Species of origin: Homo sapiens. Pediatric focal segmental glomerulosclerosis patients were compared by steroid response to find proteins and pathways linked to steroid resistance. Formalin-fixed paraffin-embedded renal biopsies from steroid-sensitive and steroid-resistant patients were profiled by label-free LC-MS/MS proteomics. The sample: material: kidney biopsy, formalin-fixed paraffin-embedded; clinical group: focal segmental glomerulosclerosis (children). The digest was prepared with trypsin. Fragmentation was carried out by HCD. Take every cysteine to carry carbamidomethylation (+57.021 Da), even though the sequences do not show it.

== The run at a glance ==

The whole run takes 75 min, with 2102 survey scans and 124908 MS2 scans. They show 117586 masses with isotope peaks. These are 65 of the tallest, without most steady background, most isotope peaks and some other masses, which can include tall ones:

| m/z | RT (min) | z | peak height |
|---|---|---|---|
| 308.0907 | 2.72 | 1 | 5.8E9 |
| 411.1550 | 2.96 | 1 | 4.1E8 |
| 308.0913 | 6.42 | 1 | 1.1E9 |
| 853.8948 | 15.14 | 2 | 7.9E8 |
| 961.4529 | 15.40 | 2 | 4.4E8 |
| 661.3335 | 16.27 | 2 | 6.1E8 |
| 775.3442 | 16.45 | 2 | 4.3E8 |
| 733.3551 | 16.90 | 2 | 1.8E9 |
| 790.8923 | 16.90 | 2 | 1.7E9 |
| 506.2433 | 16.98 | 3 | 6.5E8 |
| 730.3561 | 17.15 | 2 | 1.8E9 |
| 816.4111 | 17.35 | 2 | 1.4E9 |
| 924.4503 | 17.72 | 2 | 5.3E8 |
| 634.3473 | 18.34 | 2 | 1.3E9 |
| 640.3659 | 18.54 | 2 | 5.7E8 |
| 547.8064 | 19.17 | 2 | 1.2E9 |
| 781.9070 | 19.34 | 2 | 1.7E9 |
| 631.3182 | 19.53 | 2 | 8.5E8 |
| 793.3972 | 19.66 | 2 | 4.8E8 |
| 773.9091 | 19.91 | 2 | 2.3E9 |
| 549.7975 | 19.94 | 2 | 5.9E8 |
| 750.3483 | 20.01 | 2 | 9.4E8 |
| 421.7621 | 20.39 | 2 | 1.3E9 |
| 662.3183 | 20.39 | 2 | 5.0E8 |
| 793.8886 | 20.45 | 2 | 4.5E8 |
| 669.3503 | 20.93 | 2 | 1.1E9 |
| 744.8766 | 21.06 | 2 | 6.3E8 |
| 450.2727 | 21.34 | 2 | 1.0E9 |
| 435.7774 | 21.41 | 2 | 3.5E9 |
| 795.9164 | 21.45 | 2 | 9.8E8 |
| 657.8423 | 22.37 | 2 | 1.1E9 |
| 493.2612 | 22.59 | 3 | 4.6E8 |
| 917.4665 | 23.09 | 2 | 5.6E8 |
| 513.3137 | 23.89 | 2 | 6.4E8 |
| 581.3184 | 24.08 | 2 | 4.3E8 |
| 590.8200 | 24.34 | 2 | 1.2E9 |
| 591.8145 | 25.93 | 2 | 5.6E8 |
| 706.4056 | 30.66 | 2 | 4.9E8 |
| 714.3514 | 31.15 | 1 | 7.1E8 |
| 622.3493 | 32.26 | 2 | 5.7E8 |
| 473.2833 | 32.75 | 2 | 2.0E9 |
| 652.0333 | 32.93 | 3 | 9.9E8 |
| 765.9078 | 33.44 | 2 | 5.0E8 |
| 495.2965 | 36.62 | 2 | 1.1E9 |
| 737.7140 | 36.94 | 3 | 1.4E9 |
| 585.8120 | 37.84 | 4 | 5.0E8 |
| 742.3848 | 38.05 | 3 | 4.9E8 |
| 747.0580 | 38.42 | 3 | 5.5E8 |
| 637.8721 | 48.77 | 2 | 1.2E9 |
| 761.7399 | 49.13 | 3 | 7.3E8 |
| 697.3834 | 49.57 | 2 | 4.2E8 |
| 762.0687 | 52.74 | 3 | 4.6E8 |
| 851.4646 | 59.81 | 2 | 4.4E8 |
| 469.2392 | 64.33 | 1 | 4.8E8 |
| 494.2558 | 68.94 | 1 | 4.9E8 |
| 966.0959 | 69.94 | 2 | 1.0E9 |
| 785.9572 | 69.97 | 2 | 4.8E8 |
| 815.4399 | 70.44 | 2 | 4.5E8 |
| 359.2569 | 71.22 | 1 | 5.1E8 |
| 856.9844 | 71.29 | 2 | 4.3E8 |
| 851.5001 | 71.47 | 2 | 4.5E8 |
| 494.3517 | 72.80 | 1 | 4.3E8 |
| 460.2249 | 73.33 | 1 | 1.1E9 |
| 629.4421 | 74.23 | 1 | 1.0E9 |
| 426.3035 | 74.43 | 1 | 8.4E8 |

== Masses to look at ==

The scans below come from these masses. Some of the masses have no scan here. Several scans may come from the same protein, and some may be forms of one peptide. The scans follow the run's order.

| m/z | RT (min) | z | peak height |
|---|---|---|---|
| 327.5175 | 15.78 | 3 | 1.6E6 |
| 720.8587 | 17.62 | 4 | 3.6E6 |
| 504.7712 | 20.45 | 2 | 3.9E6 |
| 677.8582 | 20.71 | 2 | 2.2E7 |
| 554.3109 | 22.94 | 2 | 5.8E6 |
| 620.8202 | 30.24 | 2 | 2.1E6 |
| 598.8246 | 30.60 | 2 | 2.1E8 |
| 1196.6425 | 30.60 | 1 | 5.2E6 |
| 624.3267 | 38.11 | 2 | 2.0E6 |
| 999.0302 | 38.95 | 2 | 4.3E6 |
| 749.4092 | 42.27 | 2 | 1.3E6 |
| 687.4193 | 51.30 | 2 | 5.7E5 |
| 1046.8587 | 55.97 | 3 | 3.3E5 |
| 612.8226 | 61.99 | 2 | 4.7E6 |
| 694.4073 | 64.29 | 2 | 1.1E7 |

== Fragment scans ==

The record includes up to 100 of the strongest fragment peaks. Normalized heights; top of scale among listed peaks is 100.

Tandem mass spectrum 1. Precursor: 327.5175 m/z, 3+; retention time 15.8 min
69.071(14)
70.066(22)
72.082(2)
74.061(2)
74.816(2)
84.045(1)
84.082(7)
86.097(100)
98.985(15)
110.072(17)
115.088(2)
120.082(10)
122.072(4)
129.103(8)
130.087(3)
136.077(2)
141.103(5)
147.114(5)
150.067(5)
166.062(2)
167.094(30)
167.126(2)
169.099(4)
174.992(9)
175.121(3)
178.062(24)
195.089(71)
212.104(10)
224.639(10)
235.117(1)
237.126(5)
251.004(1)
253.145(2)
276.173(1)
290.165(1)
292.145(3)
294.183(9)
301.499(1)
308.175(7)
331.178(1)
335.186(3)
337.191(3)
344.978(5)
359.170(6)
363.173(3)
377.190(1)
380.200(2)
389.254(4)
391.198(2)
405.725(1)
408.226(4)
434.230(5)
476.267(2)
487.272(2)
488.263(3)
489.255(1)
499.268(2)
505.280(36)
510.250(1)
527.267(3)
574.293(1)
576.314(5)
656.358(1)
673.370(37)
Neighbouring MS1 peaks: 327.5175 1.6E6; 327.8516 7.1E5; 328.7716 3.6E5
Sequence: IGHPAPNFK (confidence 99%)
From: Peroxiredoxin-1 (PRDX1, Q06830)
Fragment ions: 70.07: imm(P), 74.06: y1(2+), 84.08: imm(K-NH3), 86.10: imm(L/I), 110.07: imm(H), 120.08: imm(F), 129.10: y1-H2O, 130.09: y1-NH3, 141.10: internal PA-CO, 147.11: y1, 167.09: internal GH-CO, 169.10: internal PA, 195.09: internal GH, 212.10: internal PN, 253.15: y4(2+), 276.17: y2-H2O, 290.17: b3-H2O, 292.15: internal GHP, 294.18: y2, 308.18: b3, 335.19: b7-H2O(2+), 337.19: y6(2+), 391.20: y3-NH3, 405.73: y7(2+), 408.23: y3, 434.23: y8(2+), 476.27: b5, 487.27: y4-H2O, 505.28: y4, 527.27: internal PAPNF, 576.31: y5, 673.37: y6

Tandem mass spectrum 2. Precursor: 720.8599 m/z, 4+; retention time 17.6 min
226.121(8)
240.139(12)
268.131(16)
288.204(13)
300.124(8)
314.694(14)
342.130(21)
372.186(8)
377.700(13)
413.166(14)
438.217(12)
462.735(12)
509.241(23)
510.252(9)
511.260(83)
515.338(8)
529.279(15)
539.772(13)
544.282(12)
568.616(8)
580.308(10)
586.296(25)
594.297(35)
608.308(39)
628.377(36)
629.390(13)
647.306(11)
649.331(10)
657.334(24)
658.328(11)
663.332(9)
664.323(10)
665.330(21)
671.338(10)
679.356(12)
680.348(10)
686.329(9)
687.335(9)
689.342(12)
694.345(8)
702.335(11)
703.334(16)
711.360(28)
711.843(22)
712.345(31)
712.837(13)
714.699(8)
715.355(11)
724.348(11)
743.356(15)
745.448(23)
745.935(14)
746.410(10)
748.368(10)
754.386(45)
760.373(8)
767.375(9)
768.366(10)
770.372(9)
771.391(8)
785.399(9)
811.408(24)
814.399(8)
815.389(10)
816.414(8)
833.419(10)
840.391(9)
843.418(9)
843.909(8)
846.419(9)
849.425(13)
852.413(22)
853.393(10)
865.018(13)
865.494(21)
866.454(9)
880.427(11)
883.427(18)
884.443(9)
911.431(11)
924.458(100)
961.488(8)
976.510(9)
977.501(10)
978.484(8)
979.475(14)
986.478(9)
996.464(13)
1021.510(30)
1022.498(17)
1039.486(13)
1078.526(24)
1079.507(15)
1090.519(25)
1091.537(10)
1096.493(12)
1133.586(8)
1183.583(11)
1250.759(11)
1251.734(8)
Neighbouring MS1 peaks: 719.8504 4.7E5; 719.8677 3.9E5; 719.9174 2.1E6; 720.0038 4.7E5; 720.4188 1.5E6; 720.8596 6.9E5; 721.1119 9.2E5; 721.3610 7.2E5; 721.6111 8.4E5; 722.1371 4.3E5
Sequence: unassigned

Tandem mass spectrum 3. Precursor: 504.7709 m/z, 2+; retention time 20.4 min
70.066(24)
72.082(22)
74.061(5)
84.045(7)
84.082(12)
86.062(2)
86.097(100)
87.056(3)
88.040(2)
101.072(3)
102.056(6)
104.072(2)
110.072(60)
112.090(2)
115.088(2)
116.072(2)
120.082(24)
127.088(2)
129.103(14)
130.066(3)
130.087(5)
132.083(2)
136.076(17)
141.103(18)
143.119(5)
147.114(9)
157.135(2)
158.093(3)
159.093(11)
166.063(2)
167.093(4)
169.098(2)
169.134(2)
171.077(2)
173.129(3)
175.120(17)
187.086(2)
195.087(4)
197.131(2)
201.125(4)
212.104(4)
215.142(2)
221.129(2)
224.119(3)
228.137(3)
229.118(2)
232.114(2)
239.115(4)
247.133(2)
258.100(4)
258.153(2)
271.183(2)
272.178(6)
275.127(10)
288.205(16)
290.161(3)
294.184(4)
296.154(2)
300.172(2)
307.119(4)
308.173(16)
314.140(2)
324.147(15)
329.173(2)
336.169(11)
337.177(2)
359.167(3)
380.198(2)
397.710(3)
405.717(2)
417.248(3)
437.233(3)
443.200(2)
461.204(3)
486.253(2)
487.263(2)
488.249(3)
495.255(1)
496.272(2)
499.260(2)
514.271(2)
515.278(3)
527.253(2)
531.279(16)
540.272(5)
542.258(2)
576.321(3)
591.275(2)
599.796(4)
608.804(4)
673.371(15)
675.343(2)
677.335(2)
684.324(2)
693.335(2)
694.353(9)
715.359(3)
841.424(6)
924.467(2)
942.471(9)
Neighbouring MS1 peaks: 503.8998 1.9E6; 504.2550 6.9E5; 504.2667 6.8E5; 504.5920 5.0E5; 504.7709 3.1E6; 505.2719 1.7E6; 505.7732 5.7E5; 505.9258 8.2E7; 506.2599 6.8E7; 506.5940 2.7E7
Sequence: [Formyl]-IGHPAPNFK (confidence 40%) / another sequence or form (confidence 60%)
From: Peroxiredoxin-1 (PRDX1, Q06830), if the peptide is right
Fragment ions: 70.07: imm(P), 84.08: imm(K-NH3), 86.10: imm(L/I), 87.06: imm(N), 110.07: imm(H), 120.08: imm(F), 129.10: y1-H2O, 130.09: y1-NH3, 141.10: internal PA-CO, 147.11: y1, 167.09: internal GH-CO, 169.10: internal PA, 195.09: internal GH, 212.10: internal PN, 294.18: y2, 308.17: a3, 336.17: b3, 380.20: internal PAPN, 405.72: y7(2+), 486.25: b5-H2O, 488.25: y4-NH3, 576.32: y5, 673.37: y6, 715.36: b7

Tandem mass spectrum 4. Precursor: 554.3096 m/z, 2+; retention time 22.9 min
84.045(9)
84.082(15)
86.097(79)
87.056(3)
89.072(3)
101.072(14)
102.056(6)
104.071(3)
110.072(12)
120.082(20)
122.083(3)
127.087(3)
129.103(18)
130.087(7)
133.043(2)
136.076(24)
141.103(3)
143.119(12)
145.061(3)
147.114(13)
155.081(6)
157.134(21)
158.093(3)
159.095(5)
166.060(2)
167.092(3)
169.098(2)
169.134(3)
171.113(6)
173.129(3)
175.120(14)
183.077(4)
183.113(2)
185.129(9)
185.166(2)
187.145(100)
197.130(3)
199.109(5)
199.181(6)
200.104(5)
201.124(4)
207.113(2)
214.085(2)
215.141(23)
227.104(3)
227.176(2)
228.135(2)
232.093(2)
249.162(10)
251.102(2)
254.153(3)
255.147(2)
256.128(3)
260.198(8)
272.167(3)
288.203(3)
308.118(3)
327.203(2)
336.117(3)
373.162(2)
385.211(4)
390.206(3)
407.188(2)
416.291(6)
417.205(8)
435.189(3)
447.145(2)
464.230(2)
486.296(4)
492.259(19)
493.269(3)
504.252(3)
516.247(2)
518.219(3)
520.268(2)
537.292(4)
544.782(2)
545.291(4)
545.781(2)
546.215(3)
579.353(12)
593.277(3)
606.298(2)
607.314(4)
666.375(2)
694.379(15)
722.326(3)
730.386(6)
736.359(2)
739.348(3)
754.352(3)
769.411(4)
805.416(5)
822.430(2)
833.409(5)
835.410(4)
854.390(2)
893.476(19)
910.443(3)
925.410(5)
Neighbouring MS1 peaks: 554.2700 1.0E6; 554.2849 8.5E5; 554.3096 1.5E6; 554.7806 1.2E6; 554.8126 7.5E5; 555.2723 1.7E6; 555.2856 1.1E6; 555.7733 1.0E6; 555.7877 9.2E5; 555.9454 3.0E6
Sequence: TIAQDYGVLK (confidence 99%)
From: Peroxiredoxin-1 (PRDX1, Q06830)
Fragment ions: 84.05: imm(Q-NH3), 84.08: imm(K-NH3), 86.10: imm(L/I), 101.07: imm(Q), 129.10: y1-H2O, 130.09: y1-NH3, 136.08: imm(Y), 147.11: y1, 157.13: internal IA-CO, 185.13: internal IA, 187.15: a2, 197.13: b2-H2O, 200.10: internal AQ, 215.14: b2, 260.20: y2, 416.29: y4, 435.19: internal DYGV, 579.35: y5, 694.38: y6, 805.42: y7-NH3, 822.43: y7, 893.48: y8

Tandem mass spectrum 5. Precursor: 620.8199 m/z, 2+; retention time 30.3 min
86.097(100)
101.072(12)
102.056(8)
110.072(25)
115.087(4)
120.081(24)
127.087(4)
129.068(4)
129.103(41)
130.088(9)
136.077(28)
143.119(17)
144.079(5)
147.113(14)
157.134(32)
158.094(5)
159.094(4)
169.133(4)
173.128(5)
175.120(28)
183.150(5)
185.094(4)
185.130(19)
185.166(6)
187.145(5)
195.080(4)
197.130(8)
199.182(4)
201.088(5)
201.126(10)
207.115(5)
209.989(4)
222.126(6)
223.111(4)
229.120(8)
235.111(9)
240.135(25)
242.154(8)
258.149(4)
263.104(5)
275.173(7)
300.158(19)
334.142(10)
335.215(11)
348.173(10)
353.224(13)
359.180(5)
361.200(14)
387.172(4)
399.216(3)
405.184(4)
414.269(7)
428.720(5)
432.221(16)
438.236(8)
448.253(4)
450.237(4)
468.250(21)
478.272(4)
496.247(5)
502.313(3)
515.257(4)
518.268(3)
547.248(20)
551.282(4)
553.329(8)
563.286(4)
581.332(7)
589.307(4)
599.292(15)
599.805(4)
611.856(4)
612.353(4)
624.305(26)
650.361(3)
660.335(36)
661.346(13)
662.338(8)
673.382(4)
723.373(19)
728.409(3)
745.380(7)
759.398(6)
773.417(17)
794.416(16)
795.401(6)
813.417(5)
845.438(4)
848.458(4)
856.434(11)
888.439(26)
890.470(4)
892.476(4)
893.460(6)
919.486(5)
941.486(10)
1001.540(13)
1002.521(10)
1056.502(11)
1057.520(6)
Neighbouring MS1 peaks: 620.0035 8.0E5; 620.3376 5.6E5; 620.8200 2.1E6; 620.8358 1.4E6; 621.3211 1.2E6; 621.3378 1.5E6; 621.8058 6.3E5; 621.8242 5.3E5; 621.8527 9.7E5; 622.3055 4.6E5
Sequence: unknown

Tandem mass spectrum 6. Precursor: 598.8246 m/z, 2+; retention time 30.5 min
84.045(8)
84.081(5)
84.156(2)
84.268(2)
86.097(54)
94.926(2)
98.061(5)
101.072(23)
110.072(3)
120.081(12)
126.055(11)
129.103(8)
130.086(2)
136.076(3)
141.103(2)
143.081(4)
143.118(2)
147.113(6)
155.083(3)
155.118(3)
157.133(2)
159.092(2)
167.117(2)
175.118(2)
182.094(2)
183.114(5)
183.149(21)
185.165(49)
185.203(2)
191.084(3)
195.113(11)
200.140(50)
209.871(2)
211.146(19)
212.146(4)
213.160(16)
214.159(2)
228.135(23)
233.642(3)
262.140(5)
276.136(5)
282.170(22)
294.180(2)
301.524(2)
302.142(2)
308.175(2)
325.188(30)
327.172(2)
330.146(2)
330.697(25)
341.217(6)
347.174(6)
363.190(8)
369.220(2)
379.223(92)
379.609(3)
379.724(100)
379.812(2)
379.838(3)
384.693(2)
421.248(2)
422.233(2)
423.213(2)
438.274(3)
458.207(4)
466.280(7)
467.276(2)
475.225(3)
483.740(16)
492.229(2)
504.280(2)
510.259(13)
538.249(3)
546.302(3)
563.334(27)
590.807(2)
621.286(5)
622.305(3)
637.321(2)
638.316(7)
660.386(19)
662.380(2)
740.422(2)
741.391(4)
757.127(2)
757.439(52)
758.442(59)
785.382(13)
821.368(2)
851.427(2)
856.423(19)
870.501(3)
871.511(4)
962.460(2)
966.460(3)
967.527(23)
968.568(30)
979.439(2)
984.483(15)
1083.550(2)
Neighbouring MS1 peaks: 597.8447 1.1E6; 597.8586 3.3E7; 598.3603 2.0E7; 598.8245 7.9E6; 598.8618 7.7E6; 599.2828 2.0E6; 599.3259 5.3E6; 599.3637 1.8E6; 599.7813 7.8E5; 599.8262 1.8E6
Sequence: LVQAFQFTDK (confidence 99%)
From: Peroxiredoxin-1 (PRDX1, Q06830)
Fragment ions: 84.05: imm(Q-NH3), 84.08: imm(K-NH3), 86.10: imm(L/I), 101.07: imm(Q), 120.08: imm(F), 129.10: y1-H2O, 130.09: y1-NH3, 147.11: y1, 185.17: a2, 213.16: b2, 262.14: y2, 341.22: b3, 347.17: internal QAF, 363.19: y3, 483.74: y8-H2O(2+), 510.26: y4, 621.29: y5-NH3, 638.32: y5, 785.38: y6, 856.42: y7, 966.46: y8-H2O, 984.48: y8, 1083.55: y9
Another precursor seems to contribute: NLPLPPPPPPR (2+), giving 175.12: y1, 228.14: b2, 325.19: b3, 438.27: b4, 466.28: y4, 563.33: y5, 660.39: y6, 757.44: y7

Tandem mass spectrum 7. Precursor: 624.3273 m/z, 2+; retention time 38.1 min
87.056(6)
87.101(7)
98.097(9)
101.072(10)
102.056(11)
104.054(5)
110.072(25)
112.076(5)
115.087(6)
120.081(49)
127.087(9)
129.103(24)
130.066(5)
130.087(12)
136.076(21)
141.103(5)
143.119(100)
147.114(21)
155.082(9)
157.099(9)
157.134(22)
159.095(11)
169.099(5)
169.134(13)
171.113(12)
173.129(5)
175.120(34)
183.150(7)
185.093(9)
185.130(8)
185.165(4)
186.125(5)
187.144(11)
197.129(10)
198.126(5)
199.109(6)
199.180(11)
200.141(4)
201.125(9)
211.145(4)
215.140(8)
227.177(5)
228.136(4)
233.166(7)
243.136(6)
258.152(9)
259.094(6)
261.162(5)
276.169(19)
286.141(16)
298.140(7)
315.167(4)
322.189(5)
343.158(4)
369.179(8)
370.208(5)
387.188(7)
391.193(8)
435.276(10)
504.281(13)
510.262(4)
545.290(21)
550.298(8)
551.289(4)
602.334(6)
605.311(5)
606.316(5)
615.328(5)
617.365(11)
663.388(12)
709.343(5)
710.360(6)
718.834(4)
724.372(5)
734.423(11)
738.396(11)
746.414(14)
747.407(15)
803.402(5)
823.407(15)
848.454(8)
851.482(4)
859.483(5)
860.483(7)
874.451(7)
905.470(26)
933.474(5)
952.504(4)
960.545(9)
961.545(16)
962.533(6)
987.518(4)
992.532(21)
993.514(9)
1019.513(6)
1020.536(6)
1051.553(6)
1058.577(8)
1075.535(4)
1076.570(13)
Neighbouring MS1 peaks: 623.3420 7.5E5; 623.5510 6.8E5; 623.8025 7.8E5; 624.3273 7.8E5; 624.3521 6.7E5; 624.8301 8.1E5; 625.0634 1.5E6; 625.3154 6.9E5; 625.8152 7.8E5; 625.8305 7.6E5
Sequence: TGPSGNALDLFR (confidence 99%)
From: Solute carrier family 22 member 13 (SLC22A13, Q9Y226)
Fragment ions: 87.06: imm(N), 120.08: imm(F), 175.12: y1, 228.14: a3, 315.17: a4, 322.19: y2, 343.16: b4, 435.28: y3, 545.29: y10(2+), 550.30: y4, 615.33: p-H2O(2+), 663.39: y5, 734.42: y6, 848.45: y7, 905.47: y8, 992.53: y9

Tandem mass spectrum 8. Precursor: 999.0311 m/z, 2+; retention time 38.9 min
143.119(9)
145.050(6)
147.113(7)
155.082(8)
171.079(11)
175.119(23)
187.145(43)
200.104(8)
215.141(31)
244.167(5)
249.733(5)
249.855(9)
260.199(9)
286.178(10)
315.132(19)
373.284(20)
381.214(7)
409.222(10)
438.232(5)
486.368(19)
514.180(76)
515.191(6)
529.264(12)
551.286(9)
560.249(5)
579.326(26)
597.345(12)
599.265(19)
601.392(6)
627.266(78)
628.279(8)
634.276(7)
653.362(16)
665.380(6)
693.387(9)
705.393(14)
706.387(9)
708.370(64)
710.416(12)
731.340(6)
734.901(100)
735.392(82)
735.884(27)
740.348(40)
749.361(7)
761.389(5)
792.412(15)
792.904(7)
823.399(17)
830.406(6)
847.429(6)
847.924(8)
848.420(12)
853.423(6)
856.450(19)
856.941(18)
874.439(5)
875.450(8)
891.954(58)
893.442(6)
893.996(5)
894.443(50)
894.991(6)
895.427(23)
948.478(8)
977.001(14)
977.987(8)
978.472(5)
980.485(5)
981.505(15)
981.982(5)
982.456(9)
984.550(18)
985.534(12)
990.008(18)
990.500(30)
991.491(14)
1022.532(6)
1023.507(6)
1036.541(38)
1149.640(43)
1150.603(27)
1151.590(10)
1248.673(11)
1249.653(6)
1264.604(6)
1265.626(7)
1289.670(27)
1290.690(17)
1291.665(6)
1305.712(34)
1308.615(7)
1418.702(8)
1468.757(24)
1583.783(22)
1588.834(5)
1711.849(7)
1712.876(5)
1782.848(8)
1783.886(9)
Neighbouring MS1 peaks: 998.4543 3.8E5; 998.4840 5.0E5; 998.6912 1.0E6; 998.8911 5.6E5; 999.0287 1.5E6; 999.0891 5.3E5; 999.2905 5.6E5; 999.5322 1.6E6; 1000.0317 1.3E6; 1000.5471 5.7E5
Relative to scan 4, the neutral mass is about 889.44 Da heavier. Shared peaks include scan 4's b2. Shifted by that mass: that scan's y1 to 1036.54 (y9 here), y2 to 1149.64 (y10 here), y4 to 1305.71 (y12 here), y7 to 1711.85 (y15 here).
Sequence: TIAQDYGVLK[Methyl]ADEGISFR (confidence 90%)
From: Peroxiredoxin-1 (PRDX1, Q06830)
Fragment ions: 175.12: y1, 187.15: a2, 200.10: internal AQ, 215.14: b2, 286.18: b3, 315.13: internal AQD, 409.22: y3, 529.26: b5, 579.33: y5, 653.36: y12(2+), 708.37: y6, 731.34: b7-H2O, 734.90: y13(2+), 749.36: b7, 792.41: y14(2+), 823.40: y7, 830.41: b8-H2O, 847.43: y15-H2O(2+), 847.92: y15-NH3(2+), 848.42: b8, 856.45: y15(2+), 891.95: y16(2+), 894.44: y8, 948.48: y17(2+), 990.01: p-H2O(2+), 990.50: p-NH3(2+), 1036.54: y9, 1149.64: y10, 1248.67: y11, 1289.67: b12, 1305.71: y12, 1418.70: b13, 1468.76: y13, 1583.78: y14, 1588.83: b15, 1711.85: y15

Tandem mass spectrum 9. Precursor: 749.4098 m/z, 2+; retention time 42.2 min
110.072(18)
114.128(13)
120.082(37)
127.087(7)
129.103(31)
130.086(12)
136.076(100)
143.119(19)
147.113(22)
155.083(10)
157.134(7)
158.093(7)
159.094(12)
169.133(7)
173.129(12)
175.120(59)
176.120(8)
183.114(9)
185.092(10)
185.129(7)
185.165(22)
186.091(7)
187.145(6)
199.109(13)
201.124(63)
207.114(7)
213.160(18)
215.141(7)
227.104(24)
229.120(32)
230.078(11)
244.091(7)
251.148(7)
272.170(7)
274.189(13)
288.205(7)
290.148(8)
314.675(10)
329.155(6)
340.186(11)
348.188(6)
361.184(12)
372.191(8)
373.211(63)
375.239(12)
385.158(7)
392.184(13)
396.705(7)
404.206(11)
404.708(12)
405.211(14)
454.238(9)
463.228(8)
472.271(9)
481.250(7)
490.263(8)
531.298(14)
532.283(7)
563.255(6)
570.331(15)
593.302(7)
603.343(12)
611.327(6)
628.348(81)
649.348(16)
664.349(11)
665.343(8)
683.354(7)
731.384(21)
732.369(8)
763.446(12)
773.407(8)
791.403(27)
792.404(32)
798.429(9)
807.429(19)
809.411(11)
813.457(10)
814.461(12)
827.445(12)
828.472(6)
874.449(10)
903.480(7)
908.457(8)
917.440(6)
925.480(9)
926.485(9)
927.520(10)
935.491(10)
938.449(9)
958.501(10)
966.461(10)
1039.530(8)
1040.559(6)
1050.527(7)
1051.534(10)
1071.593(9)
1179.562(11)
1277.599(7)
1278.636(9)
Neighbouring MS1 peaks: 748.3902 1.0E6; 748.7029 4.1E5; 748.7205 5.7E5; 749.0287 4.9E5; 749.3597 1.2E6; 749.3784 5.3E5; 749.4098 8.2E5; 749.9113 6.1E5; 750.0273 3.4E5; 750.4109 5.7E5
Sequence: LSPELMNQLVPEK (confidence 99%)
From: Solute carrier family 22 member 13 (SLC22A13, Q9Y226)
Fragment ions: 129.10: y1-H2O, 130.09: y1-NH3, 147.11: y1, 173.13: a2, 183.11: b2-H2O, 201.12: b2, 373.21: y3, 649.35: y11(2+), 958.50: y8, 1071.59: y9
Another precursor seems to contribute: DLYANNVLSGGTTM[Oxidation]YPGIADR (3+), giving 175.12: y1, 229.12: b2, 290.15: y2, 361.18: y3, 392.18: b3, 628.35: y6, 791.40: y7, 938.45: y8

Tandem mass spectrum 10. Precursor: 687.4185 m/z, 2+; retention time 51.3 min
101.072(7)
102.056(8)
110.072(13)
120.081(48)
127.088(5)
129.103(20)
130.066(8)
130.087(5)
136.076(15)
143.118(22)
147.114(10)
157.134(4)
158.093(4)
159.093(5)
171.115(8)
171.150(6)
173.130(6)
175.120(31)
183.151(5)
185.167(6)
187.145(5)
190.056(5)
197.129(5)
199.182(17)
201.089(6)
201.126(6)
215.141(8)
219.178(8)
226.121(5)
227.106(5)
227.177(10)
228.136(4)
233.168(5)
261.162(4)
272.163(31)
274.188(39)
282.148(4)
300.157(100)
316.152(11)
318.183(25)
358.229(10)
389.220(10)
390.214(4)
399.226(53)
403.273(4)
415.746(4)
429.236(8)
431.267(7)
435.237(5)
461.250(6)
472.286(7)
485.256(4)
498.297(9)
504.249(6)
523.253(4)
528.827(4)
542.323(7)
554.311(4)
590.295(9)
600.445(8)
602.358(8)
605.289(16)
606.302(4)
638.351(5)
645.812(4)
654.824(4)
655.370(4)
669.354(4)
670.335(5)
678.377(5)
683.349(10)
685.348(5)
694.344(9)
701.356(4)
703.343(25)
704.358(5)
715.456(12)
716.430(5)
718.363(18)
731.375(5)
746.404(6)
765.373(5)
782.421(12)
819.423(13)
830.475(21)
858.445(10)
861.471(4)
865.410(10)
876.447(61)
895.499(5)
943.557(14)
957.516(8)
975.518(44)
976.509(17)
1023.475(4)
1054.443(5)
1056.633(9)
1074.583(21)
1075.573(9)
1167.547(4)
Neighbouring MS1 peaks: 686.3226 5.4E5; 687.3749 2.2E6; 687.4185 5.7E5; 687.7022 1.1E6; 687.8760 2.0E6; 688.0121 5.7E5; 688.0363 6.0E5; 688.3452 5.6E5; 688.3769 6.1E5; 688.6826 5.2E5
Sequence: no confident match

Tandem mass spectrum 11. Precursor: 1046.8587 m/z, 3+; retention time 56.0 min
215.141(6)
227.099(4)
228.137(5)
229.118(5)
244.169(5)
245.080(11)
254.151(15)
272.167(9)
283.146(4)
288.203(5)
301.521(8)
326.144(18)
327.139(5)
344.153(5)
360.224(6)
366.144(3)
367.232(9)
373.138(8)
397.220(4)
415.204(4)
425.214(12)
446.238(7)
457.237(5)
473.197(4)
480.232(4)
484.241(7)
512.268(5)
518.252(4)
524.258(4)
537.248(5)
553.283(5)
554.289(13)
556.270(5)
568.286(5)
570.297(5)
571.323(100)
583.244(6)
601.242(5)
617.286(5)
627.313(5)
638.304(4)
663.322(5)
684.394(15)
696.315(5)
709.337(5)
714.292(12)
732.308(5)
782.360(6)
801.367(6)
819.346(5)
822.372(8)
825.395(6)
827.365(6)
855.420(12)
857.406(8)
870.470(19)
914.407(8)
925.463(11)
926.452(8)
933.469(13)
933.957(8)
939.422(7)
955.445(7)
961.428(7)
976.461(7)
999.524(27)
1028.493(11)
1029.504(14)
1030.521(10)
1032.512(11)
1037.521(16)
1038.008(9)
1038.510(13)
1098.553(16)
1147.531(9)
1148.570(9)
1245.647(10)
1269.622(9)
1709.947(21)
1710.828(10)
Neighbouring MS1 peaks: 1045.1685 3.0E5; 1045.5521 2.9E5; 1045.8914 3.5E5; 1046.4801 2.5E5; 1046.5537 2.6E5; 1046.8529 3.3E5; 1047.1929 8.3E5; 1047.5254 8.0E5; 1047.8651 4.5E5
Sequence: none found

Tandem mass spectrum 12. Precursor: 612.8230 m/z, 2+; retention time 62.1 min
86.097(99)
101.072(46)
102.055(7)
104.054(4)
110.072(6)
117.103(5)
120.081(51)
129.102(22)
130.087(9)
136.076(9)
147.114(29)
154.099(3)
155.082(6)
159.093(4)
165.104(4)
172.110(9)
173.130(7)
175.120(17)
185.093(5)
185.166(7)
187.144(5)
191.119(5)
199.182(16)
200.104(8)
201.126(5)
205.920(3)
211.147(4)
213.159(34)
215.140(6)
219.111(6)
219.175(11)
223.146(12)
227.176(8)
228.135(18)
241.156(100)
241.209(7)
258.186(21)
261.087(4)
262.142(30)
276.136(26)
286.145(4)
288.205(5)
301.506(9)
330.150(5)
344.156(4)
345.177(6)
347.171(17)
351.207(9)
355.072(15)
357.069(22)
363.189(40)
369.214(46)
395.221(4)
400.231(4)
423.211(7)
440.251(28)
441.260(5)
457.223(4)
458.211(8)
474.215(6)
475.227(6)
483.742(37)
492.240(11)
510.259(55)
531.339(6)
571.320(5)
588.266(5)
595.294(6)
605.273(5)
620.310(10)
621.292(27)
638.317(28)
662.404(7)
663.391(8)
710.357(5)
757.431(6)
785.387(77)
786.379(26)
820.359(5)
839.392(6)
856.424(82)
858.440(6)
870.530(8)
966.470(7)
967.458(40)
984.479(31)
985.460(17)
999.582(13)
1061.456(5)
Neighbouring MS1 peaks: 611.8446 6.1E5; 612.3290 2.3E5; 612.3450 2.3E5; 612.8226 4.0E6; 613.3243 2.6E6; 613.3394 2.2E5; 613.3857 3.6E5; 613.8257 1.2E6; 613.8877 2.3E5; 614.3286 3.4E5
Relative to scan 6, this peptide measures about 28.00 Da heavier. Recurring here: scan 6's y1, y2, y3, y4, y5, y6, y7 and y8. Moved by the same mass: scan 6's b2 to 241.16, b3 to 369.21.
Sequence: [Formyl]-LVQAFQFTDK (confidence 85%) / another sequence or form (confidence 15%)
From: Peroxiredoxin-1 (PRDX1, Q06830)
Fragment ions: 86.10: imm(L/I), 101.07: imm(Q), 120.08: imm(F), 129.10: y1-H2O, 130.09: y1-NH3, 147.11: y1, 172.11: internal QA-CO, 200.10: internal QA, 213.16: a2, 223.15: b2-H2O, 228.14: internal VQ, 241.16: b2, 262.14: y2, 276.14: internal FQ, 345.18: y3-H2O, 347.17: internal QAF, 351.21: b3-H2O, 363.19: y3, 369.21: b3, 440.25: b4, 483.74: y8-H2O(2+), 510.26: y4, 620.31: y5-H2O, 621.29: y5-NH3, 638.32: y5, 785.39: y6, 839.39: y7-NH3, 856.42: y7, 966.47: y8-H2O, 967.46: y8-NH3, 984.48: y8

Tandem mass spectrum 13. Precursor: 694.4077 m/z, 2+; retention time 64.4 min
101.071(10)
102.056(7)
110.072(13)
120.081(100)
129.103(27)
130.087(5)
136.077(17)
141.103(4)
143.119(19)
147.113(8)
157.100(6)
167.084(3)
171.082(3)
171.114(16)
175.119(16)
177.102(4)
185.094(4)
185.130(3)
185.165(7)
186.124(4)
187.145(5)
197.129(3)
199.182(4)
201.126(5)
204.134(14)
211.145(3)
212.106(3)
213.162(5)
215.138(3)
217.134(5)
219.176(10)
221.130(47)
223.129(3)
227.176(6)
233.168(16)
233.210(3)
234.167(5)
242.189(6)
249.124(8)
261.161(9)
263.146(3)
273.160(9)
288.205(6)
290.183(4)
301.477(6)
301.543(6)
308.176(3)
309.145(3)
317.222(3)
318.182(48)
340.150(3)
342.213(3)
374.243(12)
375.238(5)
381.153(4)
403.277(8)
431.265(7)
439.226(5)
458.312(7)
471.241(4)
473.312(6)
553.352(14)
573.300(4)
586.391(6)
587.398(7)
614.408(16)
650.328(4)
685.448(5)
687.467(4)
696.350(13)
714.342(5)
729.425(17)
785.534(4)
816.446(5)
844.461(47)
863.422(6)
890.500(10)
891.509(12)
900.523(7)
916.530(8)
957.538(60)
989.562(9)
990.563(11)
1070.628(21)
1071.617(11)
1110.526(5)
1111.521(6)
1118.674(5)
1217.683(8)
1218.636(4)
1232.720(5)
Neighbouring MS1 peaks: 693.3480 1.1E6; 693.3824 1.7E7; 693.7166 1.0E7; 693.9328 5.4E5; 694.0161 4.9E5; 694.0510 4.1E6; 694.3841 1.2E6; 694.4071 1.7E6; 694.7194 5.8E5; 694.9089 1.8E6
Sequence: GLFIIDDK[Formyl]GILR (confidence 90%)
From: Peroxiredoxin-1 (PRDX1, Q06830) (or a close relative)
Fragment ions: 120.08: imm(F), 143.12: a2, 171.11: b2, 175.12: y1, 199.18: internal II-CO, 227.18: internal II, 261.16: internal LF, 288.21: y2, 290.18: a3, 318.18: b3, 374.24: internal LFI, 431.27: b4, 458.31: y4, 614.41: y5, 729.43: y6, 844.46: y7, 957.54: y8, 1070.63: y9, 1217.68: y10

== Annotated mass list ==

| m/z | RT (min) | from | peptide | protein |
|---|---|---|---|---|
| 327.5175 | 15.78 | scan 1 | IGHPAPNFK | PRDX1 |
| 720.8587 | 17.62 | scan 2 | no label | - |
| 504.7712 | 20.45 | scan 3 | [Formyl]-IGHPAPNFK (only a guess) | PRDX1, if the peptide is right |
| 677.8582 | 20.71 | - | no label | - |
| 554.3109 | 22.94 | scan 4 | TIAQDYGVLK | PRDX1 |
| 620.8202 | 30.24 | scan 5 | no label | - |
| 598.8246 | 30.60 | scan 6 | LVQAFQFTDK | PRDX1 |
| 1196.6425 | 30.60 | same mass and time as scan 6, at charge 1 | LVQAFQFTDK | PRDX1 |
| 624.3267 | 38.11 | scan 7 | TGPSGNALDLFR | SLC22A13 |
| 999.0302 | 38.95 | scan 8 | TIAQDYGVLK[Methyl]ADEGISFR | PRDX1 |
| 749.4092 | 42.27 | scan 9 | LSPELMNQLVPEK | SLC22A13 |
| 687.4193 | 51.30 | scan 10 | no label | - |
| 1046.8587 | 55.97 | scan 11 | no label | - |
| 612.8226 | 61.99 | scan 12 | [Formyl]-LVQAFQFTDK | PRDX1 |
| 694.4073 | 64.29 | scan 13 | GLFIIDDK[Formyl]GILR | PRDX1 (or a close relative) |

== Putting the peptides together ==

- Scans 1, 4, 6, 8, 12 and 13: 5 peptides of Peroxiredoxin-1 (PRDX1, Q06830). These scans cover residues 8-16, 111-140 and 159-168 of its 199 residues. 1 of the peptides could also come from a close relative. Scan 3 may belong here too.
- Scans 7 and 9: 2 peptides of Solute carrier family 22 member 13 (SLC22A13, Q9Y226). These scans cover residues 302-326 of its 551 residues.